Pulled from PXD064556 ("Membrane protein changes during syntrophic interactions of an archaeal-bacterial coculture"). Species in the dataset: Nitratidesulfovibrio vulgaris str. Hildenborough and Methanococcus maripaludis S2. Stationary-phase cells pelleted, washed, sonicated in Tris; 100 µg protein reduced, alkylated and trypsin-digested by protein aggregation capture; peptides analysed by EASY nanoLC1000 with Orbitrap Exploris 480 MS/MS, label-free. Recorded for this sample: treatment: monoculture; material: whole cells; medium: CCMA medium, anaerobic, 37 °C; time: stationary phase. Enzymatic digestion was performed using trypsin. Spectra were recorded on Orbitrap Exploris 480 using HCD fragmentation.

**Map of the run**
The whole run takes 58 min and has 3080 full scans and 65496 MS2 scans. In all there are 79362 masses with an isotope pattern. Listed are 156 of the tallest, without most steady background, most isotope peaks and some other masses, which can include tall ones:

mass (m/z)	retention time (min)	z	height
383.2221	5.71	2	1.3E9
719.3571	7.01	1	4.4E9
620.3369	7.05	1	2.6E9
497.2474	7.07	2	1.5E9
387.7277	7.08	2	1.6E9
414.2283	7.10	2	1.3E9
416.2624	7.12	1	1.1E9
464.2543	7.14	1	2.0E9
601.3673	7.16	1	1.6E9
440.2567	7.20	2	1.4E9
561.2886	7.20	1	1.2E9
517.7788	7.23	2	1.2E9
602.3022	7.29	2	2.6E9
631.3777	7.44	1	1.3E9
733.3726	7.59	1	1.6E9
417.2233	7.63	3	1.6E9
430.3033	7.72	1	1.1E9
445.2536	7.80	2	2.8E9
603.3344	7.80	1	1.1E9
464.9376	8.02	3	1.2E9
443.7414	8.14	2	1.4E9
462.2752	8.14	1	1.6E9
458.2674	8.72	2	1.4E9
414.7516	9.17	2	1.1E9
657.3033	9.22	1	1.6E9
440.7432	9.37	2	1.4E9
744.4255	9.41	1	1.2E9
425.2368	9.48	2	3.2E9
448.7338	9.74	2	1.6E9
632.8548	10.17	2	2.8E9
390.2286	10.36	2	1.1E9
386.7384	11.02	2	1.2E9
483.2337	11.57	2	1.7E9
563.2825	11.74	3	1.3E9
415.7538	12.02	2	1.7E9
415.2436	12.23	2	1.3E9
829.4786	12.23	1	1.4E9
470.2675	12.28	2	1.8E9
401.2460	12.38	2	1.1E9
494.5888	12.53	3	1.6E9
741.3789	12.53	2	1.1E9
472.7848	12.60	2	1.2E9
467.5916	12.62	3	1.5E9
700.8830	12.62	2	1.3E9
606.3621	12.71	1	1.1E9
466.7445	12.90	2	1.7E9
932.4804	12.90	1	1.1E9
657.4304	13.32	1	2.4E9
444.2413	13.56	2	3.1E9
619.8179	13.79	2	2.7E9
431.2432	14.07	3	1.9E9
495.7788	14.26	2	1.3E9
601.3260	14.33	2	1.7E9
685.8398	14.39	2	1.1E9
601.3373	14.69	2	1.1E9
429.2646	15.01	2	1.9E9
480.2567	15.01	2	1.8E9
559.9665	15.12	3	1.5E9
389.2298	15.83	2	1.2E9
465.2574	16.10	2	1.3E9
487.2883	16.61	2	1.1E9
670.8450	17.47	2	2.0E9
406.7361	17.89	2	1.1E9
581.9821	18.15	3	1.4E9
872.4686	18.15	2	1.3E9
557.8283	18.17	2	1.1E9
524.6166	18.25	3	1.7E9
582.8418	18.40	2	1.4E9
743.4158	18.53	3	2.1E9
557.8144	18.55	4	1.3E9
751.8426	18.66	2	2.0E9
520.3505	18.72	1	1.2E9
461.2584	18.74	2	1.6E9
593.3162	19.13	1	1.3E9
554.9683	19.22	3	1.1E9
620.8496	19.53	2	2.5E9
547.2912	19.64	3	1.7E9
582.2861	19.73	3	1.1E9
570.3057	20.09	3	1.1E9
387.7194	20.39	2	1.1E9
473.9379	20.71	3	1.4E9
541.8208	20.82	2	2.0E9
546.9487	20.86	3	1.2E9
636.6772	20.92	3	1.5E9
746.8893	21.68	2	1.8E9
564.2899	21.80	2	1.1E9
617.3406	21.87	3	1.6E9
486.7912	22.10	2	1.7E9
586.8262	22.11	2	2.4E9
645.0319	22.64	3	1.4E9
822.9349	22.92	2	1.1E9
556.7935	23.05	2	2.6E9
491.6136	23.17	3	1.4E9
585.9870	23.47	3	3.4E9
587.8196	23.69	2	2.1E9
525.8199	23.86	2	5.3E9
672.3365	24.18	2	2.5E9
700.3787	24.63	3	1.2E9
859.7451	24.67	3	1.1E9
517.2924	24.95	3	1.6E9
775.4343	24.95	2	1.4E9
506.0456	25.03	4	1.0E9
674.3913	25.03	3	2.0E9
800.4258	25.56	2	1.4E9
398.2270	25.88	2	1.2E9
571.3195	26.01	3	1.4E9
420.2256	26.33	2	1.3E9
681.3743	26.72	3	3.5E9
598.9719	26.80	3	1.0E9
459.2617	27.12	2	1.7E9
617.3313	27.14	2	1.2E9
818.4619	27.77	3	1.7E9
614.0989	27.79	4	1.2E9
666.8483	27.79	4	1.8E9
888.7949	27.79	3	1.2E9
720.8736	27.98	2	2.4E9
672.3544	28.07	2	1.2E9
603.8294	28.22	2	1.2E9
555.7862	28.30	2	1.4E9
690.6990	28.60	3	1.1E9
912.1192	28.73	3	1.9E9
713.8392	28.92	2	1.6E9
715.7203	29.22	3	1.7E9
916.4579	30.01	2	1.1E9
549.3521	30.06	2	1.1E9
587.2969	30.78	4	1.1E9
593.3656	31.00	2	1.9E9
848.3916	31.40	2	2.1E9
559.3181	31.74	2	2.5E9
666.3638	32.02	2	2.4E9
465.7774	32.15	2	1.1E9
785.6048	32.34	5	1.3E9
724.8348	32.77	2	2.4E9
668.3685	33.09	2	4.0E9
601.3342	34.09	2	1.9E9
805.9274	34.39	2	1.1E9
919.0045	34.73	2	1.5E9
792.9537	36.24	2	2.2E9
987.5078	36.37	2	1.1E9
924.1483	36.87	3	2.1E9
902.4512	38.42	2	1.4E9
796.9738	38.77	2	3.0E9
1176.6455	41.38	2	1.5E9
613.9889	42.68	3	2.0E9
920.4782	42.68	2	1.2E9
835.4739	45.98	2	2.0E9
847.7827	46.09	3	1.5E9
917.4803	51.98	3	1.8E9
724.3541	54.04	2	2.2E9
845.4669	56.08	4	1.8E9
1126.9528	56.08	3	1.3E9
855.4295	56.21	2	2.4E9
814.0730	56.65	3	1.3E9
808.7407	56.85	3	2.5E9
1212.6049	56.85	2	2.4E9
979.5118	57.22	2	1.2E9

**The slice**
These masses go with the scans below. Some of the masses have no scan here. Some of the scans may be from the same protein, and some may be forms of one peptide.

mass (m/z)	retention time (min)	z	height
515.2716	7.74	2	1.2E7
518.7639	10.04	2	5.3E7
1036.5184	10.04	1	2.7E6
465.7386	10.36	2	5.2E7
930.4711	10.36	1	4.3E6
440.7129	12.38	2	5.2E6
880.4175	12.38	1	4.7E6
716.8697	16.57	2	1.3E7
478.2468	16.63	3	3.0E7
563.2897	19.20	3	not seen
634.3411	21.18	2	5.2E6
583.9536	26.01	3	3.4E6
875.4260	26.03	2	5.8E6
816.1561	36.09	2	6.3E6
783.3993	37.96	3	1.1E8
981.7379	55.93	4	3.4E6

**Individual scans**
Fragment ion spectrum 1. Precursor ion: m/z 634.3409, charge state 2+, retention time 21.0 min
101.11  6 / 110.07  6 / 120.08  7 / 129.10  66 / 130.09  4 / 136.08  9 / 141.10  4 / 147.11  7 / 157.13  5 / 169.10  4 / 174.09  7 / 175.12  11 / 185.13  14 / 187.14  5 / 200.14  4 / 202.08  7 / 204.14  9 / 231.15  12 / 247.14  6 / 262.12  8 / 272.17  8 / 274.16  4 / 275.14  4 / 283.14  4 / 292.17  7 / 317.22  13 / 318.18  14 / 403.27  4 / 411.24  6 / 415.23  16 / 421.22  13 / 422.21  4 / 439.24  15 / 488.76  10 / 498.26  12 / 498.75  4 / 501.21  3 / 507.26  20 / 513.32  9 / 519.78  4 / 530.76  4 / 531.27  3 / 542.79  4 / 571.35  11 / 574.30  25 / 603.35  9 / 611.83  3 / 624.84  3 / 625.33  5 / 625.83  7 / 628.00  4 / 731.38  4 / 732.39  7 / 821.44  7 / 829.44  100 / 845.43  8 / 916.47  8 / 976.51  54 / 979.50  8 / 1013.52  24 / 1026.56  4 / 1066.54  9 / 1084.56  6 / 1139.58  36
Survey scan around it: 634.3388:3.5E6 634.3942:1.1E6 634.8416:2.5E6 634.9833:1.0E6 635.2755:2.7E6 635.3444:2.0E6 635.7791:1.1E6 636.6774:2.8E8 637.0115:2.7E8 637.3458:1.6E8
Assignment: KYFPESEVLR
Confidence: high
From: Phosphoadenosine phosphosulfate reductase (MMP1681, Q6LWM8)
Marked peaks: 101.11 (a1) | 120.08 (immonium F) | 136.08 (immonium Y) | 175.12 (y1) | 274.16 (b2-H2O) | 275.14 (b2-NH3) | 292.17 (b2) | 411.24 (a3) | 415.23 (y7²⁺) | 421.22 (b3-H2O) | 422.21 (b3-NH3) | 439.24 (b3) | 488.76 (y8²⁺) | 603.35 (y5) | 625.33 (prec-H2O²⁺) | 625.83 (prec-NH3²⁺) | 732.39 (y6) | 829.44 (y7) | 976.51 (y8) | 1139.58 (y9)

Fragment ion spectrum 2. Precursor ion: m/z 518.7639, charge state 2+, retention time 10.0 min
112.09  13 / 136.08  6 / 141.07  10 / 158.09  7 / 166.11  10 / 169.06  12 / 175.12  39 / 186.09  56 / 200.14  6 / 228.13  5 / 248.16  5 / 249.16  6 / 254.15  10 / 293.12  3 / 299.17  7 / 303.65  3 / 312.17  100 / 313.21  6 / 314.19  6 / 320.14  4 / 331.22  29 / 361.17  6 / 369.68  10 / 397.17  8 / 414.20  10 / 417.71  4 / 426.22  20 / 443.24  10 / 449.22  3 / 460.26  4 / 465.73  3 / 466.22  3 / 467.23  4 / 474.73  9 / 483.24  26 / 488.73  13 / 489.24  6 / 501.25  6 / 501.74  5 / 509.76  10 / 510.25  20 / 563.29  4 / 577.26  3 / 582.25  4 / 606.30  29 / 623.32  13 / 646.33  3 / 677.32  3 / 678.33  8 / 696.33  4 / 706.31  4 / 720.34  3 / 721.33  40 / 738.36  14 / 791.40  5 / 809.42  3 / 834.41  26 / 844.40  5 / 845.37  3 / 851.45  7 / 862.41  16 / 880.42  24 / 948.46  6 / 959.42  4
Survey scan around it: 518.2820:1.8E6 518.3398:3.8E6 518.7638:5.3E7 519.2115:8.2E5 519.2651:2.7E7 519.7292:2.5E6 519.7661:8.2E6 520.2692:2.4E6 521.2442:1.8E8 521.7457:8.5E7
Assignment: ANLDYERR
Confidence: high
From: Phosphoadenosine phosphosulfate reductase (MMP1681, Q6LWM8)
Marked peaks: 112.09 (immonium R-NH3) | 136.08 (immonium Y) | 158.09 (a2) | 169.06 (b2-NH3) | 175.12 (y1) | 186.09 (b2) | 200.14 (internal NL-CO) | 228.13 (internal NL) | 293.12 (internal YE) | 299.17 (b3) | 303.65 (y4-NH3²⁺) | 312.17 (y4²⁺) | 313.21 (y2-H2O) | 314.19 (y2-NH3) | 331.22 (y2) | 361.17 (y5-NH3²⁺) | 369.68 (y5²⁺) | 397.17 (b4-NH3) | 414.20 (b4) | 417.71 (y6-NH3²⁺) | 426.22 (y6²⁺) | 443.24 (y3-NH3) | 449.22 (internal YER) | 460.26 (y3) | 474.73 (y7-NH3²⁺) | 483.24 (y7²⁺) | 509.76 (prec-H2O²⁺) | 510.25 (prec-NH3²⁺) | 577.26 (b5) | 606.30 (y4-NH3) | 623.32 (y4) | 706.31 (b6) | 720.34 (y5-H2O) | 721.33 (y5-NH3) | 738.36 (y5) | 834.41 (y6-NH3) | 844.40 (b7-H2O) | 845.37 (b7-NH3) | 862.41 (b7) | 948.46 (y7-NH3)

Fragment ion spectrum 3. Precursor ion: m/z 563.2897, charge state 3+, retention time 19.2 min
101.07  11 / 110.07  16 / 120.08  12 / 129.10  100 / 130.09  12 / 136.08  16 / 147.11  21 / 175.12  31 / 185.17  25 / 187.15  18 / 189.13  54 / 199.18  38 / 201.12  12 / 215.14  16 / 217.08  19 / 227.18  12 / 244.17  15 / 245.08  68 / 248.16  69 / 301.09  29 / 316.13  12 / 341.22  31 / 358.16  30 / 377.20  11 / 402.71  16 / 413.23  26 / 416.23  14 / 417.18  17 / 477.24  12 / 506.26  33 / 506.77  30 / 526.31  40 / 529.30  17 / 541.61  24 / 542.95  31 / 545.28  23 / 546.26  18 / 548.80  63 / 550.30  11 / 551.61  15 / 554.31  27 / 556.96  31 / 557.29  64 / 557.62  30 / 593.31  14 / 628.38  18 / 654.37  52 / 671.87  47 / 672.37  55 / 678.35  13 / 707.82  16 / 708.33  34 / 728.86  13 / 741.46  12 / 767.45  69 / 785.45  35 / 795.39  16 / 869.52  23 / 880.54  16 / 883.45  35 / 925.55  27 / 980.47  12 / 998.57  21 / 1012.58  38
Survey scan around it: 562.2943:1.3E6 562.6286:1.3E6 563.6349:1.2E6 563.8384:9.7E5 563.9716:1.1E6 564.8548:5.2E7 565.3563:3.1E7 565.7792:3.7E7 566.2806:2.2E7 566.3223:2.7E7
Assignment: unassigned

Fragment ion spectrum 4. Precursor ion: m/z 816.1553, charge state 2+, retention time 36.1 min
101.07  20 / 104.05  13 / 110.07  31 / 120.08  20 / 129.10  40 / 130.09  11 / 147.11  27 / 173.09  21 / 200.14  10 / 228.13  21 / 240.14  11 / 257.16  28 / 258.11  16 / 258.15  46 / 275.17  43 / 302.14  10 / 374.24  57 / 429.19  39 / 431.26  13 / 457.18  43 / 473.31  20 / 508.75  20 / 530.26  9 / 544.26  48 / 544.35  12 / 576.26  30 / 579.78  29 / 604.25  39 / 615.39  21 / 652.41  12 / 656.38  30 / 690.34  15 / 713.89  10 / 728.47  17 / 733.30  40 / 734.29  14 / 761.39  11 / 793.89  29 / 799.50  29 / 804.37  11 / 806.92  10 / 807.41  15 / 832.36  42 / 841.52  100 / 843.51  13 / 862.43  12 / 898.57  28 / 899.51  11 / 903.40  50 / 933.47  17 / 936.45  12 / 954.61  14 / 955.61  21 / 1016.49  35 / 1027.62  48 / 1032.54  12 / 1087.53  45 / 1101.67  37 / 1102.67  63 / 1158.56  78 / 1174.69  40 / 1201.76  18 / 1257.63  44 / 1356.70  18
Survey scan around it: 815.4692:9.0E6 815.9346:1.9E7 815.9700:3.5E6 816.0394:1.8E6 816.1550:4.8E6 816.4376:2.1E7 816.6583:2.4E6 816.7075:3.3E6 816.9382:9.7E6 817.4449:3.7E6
Assignment: unassigned
Seems to contain ions of: GFDHFEVALAAVVQK/2 at m/z 815.94, with 147.11 (y1) | 275.17 (y2) | 374.24 (y3) | 457.18 (b4) | 473.31 (y4) | 604.25 (b5) | 728.47 (y7) | 733.30 (b6) | 799.50 (y8) | 832.36 (b7) | 898.57 (y9) | 903.40 (b8) | 1016.49 (b9) | 1087.53 (b10) | 1158.56 (b11) | 1174.69 (y11) | 1257.63 (b12) | 1356.70 (b13)

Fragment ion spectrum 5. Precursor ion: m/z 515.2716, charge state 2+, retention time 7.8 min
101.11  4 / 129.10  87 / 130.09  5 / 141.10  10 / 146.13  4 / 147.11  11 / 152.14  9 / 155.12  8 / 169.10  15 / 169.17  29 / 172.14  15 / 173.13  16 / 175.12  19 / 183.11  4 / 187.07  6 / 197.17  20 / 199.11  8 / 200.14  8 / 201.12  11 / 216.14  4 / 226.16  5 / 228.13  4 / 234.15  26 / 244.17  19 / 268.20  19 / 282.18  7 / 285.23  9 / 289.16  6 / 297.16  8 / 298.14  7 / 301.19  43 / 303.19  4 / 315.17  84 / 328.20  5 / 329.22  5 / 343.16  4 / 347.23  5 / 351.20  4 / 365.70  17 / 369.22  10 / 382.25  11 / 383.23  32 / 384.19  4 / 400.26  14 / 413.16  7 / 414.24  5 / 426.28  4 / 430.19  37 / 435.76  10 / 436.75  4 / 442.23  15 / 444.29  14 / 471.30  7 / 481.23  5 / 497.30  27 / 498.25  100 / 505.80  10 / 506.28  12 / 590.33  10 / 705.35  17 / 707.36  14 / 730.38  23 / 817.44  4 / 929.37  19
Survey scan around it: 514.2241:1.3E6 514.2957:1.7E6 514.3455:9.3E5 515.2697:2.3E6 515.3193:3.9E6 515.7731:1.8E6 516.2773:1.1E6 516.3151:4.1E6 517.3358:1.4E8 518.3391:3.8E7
Assignment: EGIPTKDNR
Confidence: low
From: Phosphoadenosine phosphosulfate reductase (MMP1681, Q6LWM8), if the peptide is right
Marked peaks: 101.11 (immonium K) | 175.12 (y1) | 187.07 (b2) | 289.16 (y2) | 365.70 (y6²⁺) | 498.25 (b5) | 730.38 (y6)

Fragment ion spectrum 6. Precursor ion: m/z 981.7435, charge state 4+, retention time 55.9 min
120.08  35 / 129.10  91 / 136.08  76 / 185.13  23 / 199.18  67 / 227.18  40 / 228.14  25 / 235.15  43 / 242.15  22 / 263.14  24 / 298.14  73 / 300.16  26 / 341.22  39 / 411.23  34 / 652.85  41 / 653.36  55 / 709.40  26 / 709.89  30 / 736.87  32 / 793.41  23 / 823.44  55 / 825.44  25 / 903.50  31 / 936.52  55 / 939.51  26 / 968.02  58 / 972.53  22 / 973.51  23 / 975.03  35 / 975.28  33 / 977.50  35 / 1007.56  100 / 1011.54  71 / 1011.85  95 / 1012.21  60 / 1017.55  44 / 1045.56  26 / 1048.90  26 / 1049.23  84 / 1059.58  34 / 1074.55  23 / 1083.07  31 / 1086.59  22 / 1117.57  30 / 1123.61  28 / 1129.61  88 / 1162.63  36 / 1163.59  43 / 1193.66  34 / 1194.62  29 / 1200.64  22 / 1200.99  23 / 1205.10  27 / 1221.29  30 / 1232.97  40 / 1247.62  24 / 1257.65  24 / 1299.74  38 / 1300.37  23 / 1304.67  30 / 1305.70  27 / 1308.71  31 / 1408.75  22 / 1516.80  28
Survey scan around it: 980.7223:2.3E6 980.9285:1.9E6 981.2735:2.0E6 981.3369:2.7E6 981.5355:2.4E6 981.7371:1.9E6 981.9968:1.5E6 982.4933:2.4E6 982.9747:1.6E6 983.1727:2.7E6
Assignment: IADYLEYNKEYLDEMVENSIEILQDAVEKYKR
Confidence: low
From: Phosphoadenosine phosphosulfate reductase (MMP1681, Q6LWM8), if the peptide is right
Marked peaks: 136.08 (immonium Y) | 185.13 (b2) | 300.16 (b3) | 903.50 (y15²⁺) | 968.02 (y16²⁺) | 1017.55 (y17²⁺) | 1083.07 (y18²⁺) | 1205.10 (y20²⁺)

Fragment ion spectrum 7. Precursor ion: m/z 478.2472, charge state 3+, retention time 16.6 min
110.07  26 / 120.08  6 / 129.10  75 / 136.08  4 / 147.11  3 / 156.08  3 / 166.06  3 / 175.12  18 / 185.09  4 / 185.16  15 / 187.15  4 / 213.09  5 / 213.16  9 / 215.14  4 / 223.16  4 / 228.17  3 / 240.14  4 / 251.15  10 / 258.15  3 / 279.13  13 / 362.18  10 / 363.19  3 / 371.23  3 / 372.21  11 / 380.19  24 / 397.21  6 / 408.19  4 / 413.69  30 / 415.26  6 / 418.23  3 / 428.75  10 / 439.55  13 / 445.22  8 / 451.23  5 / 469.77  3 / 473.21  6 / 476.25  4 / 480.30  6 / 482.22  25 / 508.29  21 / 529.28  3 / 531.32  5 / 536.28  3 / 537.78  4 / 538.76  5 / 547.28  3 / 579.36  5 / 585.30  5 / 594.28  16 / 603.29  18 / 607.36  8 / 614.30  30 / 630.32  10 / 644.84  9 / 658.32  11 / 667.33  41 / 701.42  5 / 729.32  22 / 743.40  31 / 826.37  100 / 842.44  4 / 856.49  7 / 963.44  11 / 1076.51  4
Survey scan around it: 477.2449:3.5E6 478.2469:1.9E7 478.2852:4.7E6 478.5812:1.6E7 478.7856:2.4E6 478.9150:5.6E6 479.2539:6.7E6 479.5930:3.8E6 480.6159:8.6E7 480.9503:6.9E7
Assignment: VKELHPDYFER
Confidence: high
From: Phosphoadenosine phosphosulfate reductase (MMP1681, Q6LWM8)
Marked peaks: 110.07 (immonium H) | 120.08 (immonium F) | 136.08 (immonium Y) | 175.12 (y1) | 185.09 (internal PD-CO) | 213.09 (internal PD) | 223.16 (internal LH-CO) | 228.17 (b2) | 240.14 (internal KE-H2O) | 251.15 (internal LH) | 258.15 (internal KE) | 362.18 (internal ELH-H2O) | 371.23 (internal KEL) | 380.19 (internal ELH) | 413.69 (y6²⁺) | 445.22 (y10³⁺) | 451.23 (y3) | 473.21 (y7-H2O²⁺) | 482.22 (y7²⁺) | 508.29 (internal KELH) | 538.76 (y8²⁺) | 594.28 (y9-H2O²⁺) | 603.29 (y9²⁺) | 607.36 (b5) | 614.30 (y4) | 667.33 (y10²⁺) | 729.32 (y5) | 826.37 (y6) | 963.44 (y7) | 1076.51 (y8)

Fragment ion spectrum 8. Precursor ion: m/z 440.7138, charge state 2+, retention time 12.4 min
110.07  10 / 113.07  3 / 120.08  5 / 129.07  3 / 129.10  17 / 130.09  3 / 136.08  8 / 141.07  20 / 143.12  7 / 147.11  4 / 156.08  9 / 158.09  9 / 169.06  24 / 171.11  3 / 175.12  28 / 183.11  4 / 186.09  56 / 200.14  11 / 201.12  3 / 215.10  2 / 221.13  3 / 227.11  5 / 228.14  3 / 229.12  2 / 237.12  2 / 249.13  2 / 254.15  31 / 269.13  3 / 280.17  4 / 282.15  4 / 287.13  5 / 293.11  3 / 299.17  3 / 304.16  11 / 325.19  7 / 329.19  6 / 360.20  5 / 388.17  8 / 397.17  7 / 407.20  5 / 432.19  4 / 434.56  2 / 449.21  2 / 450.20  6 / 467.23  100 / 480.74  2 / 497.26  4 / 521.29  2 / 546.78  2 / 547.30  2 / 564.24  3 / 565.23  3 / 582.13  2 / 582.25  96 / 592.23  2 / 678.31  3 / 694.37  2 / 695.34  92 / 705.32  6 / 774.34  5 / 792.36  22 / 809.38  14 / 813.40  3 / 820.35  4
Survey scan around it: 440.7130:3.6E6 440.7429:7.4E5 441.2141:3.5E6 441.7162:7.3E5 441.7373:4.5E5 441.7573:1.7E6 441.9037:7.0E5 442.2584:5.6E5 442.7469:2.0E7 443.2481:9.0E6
Compared with scan 2, this peptide measures about 156.10 Da lighter. The peaks in common include that scan's b2, b3 and y1. Moved by the same mass: scan 2's y3 to 304.16 (y2 here), y4 to 467.23 (y3 here), y5 to 582.25 (y4 here).
Assignment: ANLDYER
Confidence: high
From: Phosphoadenosine phosphosulfate reductase (MMP1681, Q6LWM8)
Marked peaks: 136.08 (immonium Y) | 158.09 (a2) | 169.06 (b2-NH3) | 175.12 (y1) | 186.09 (b2) | 200.14 (internal NL-CO) | 201.12 (internal LD-CO) | 228.14 (internal NL) | 229.12 (internal LD) | 282.15 (b3-NH3) | 287.13 (y2-NH3) | 293.11 (internal YE) | 299.17 (b3) | 304.16 (y2) | 397.17 (b4-NH3) | 449.21 (y3-H2O) | 450.20 (y3-NH3) | 467.23 (y3) | 564.24 (y4-H2O) | 565.23 (y4-NH3) | 582.25 (y4) | 678.31 (y5-NH3) | 695.34 (y5) | 792.36 (y6-NH3) | 809.38 (y6)

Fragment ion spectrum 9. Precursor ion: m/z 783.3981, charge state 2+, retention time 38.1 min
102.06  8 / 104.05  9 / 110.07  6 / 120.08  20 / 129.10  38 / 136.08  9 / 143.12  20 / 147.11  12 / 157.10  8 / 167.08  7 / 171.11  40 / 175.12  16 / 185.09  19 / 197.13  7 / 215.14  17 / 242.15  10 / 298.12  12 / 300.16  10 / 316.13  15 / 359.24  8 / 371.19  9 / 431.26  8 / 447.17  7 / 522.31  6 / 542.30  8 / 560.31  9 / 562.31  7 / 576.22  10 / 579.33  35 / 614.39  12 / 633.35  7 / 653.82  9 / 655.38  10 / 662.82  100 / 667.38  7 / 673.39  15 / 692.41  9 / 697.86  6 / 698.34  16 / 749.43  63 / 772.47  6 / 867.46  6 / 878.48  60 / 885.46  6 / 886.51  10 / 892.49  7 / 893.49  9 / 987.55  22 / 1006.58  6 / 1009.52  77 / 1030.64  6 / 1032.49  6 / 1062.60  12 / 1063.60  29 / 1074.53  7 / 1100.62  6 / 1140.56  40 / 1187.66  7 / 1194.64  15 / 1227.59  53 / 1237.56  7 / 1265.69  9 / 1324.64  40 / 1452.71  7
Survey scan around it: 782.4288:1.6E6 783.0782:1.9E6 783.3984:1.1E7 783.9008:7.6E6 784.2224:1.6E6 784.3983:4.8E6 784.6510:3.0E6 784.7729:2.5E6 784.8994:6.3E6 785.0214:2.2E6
Assignment: no reliable match

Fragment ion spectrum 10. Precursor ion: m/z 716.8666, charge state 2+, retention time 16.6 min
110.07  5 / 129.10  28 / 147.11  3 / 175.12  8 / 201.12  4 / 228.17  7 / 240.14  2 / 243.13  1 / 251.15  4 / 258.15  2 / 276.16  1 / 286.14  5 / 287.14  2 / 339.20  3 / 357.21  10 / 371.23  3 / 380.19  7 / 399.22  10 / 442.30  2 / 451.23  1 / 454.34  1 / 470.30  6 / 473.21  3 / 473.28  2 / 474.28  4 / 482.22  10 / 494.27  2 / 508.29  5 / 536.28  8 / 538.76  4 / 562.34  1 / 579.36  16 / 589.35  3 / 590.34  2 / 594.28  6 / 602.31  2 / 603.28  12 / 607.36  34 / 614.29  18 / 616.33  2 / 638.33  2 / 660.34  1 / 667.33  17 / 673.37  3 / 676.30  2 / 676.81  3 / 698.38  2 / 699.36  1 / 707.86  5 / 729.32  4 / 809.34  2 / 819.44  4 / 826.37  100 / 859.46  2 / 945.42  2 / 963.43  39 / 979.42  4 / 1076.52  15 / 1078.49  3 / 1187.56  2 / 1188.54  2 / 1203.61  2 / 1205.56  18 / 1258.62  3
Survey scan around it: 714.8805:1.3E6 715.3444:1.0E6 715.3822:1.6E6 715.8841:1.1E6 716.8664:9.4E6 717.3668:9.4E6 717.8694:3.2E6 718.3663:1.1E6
The same neutral mass as scan 7, at another charge and at about the same time. Recurring here: scan 7's y5, y6, y7, y7²⁺, y8, y8²⁺, y9²⁺ and y10²⁺.
Assignment: VKELHPDYFER
Confidence: high
From: Phosphoadenosine phosphosulfate reductase (MMP1681, Q6LWM8)
Marked peaks: 110.07 (immonium H) | 175.12 (y1) | 228.17 (b2) | 240.14 (internal KE-H2O) | 243.13 (internal EL) | 251.15 (internal LH) | 258.15 (internal KE) | 287.14 (y2-NH3) | 339.20 (b3-H2O) | 357.21 (b3) | 371.23 (internal KEL) | 380.19 (internal ELH) | 442.30 (a4) | 451.23 (y3) | 470.30 (b4) | 482.22 (y7²⁺) | 508.29 (internal KELH) | 538.76 (y8²⁺) | 579.36 (a5) | 589.35 (b5-H2O) | 594.28 (y9-H2O²⁺) | 603.28 (y9²⁺) | 607.36 (b5) | 614.29 (y4) | 667.33 (y10²⁺) | 707.86 (prec-H2O²⁺) | 729.32 (y5) | 809.34 (y6-NH3) | 819.44 (b7) | 826.37 (y6) | 945.42 (y7-H2O) | 963.43 (y7) | 1076.52 (y8) | 1187.56 (y9-H2O) | 1188.54 (y9-NH3) | 1205.56 (y9) | 1258.62 (b10)

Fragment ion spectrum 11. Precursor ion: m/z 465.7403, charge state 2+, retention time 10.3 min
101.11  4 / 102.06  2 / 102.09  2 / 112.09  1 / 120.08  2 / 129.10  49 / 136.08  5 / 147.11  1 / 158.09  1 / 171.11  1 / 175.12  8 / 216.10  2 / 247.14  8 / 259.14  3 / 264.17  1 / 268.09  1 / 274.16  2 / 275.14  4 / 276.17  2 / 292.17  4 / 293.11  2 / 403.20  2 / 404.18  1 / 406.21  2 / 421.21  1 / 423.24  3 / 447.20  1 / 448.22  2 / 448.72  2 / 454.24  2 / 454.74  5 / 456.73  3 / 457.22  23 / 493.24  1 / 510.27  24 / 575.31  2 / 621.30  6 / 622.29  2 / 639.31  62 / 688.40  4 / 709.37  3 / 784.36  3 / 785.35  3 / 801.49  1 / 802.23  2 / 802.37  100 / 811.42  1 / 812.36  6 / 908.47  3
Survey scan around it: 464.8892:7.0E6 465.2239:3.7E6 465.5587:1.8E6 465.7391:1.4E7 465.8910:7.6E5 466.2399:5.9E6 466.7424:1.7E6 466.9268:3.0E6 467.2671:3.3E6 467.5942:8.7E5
Assignment: KYESFTR
Confidence: high
From: Phosphoadenosine phosphosulfate reductase (MMP1681, Q6LWM8)
Marked peaks: 101.11 (a1) | 102.06 (immonium E) | 112.09 (immonium R-NH3) | 120.08 (immonium F) | 136.08 (immonium Y) | 158.09 (y1-NH3) | 175.12 (y1) | 259.14 (y2-NH3) | 264.17 (a2) | 274.16 (b2-H2O) | 275.14 (b2-NH3) | 276.17 (y2) | 292.17 (b2) | 293.11 (internal YE) | 403.20 (b3-H2O) | 404.18 (b3-NH3) | 406.21 (y3-NH3) | 421.21 (b3) | 423.24 (y3) | 456.73 (prec-H2O²⁺) | 457.22 (prec-NH3²⁺) | 493.24 (y4-NH3) | 510.27 (y4) | 621.30 (y5-H2O) | 622.29 (y5-NH3) | 639.31 (y5) | 784.36 (y6-H2O) | 785.35 (y6-NH3) | 802.37 (y6)

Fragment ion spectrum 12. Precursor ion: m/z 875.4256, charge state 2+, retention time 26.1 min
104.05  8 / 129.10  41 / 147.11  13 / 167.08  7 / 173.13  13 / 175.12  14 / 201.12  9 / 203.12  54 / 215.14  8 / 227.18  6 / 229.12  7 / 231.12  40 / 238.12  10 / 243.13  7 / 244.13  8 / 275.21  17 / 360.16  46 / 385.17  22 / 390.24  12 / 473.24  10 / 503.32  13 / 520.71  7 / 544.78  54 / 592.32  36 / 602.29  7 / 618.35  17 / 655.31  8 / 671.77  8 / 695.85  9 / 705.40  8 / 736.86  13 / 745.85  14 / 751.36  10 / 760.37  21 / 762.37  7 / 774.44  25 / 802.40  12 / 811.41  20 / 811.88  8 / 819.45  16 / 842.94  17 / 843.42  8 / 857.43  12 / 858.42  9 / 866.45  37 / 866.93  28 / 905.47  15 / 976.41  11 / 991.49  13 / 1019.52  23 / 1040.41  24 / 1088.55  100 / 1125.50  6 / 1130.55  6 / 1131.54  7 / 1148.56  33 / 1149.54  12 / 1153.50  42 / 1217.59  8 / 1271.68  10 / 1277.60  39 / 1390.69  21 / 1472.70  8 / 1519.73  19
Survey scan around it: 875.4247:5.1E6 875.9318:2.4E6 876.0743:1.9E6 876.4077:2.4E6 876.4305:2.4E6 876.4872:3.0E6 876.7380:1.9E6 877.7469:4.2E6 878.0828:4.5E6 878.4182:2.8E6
Assignment: MVELEENMGVDIDKK
Confidence: high
From: Phosphoadenosine phosphosulfate reductase (MMP1681, Q6LWM8)
Marked peaks: 104.05 (immonium M) | 129.10 (y1-H2O) | 147.11 (y1) | 201.12 (internal VE-CO) | 203.12 (a2) | 215.14 (internal EL-CO) | 229.12 (internal VE) | 231.12 (b2) | 243.13 (internal EL) | 244.13 (internal DK) | 275.21 (y2) | 360.16 (b3) | 390.24 (y3) | 473.24 (b4) | 503.32 (y4) | 602.29 (b5) | 618.35 (y5) | 695.85 (y12²⁺) | 751.36 (y13-H2O²⁺) | 760.37 (y13²⁺) | 774.44 (y7) | 905.47 (y8) | 976.41 (b8) | 1019.52 (y9) | 1130.55 (y10-H2O) | 1131.54 (y10-NH3) | 1148.56 (y10) | 1277.60 (y11) | 1390.69 (y12) | 1519.73 (y13)

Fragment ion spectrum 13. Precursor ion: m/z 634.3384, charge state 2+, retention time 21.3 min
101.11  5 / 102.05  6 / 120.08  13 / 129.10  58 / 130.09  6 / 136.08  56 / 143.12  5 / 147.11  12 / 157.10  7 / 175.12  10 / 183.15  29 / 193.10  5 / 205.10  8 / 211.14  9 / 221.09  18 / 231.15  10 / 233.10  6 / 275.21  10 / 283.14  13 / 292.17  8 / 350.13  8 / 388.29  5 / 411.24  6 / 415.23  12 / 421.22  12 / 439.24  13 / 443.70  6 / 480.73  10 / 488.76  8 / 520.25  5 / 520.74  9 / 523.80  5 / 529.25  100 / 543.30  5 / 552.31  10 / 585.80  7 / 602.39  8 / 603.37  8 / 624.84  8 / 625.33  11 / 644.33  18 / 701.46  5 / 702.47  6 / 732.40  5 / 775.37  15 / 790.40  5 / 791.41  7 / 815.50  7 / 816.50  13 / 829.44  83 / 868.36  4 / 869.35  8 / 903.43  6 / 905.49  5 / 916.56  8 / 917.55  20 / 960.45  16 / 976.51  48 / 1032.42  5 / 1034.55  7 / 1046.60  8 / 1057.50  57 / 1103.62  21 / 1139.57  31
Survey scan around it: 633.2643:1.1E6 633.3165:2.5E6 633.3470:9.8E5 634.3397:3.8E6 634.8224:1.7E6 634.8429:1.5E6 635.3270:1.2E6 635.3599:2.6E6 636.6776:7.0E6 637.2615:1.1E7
The same precursor as scan 1 and at about the same time. Shared peaks include that scan's b3, y1, y6, y7, y7²⁺, y8, y8²⁺ and y9.
Assignment: KYFPESEVLR
Confidence: high
From: Phosphoadenosine phosphosulfate reductase (MMP1681, Q6LWM8)
Marked peaks: 101.11 (a1) | 102.05 (immonium E) | 120.08 (immonium F) | 136.08 (immonium Y) | 175.12 (y1) | 292.17 (b2) | 411.24 (a3) | 415.23 (y7²⁺) | 421.22 (b3-H2O) | 439.24 (b3) | 488.76 (y8²⁺) | 625.33 (prec-H2O²⁺) | 732.40 (y6) | 829.44 (y7) | 976.51 (y8) | 1139.57 (y9)

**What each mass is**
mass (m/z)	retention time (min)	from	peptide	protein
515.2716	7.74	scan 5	EGIPTKDNR (only a guess)	Phosphoadenosine phosphosulfate reductase (Q6LWM8), if the peptide is right
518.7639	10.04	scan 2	ANLDYERR	Phosphoadenosine phosphosulfate reductase (Q6LWM8)
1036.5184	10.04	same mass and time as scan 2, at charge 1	ANLDYERR	Phosphoadenosine phosphosulfate reductase (Q6LWM8)
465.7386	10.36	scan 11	KYESFTR	Phosphoadenosine phosphosulfate reductase (Q6LWM8)
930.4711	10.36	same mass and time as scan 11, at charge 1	KYESFTR	Phosphoadenosine phosphosulfate reductase (Q6LWM8)
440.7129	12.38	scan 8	ANLDYER	Phosphoadenosine phosphosulfate reductase (Q6LWM8)
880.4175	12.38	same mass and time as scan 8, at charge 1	ANLDYER	Phosphoadenosine phosphosulfate reductase (Q6LWM8)
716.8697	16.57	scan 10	VKELHPDYFER	Phosphoadenosine phosphosulfate reductase (Q6LWM8)
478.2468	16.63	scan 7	VKELHPDYFER	Phosphoadenosine phosphosulfate reductase (Q6LWM8)
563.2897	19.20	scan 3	unknown	-
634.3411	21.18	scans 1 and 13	KYFPESEVLR	Phosphoadenosine phosphosulfate reductase (Q6LWM8)
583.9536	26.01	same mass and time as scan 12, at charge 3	MVELEENMGVDIDKK	Phosphoadenosine phosphosulfate reductase (Q6LWM8)
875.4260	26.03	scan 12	MVELEENMGVDIDKK	Phosphoadenosine phosphosulfate reductase (Q6LWM8)
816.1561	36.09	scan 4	unknown	-
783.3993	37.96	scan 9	unknown	-
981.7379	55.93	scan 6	IADYLEYNKEYLDEMVENSIEILQDAVEKYKR (uncertain)	Phosphoadenosine phosphosulfate reductase (Q6LWM8), if the peptide is right

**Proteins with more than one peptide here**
- Scans 1, 2, 7, 8, 10, 11, 12 and 13: 6 peptides of Phosphoadenosine phosphosulfate reductase (MMP1681, Q6LWM8). These scans cover residues 294-308, 367-377, 384-393 and 405-419 of its 428 residues. Scans 5 and 6 may belong here too.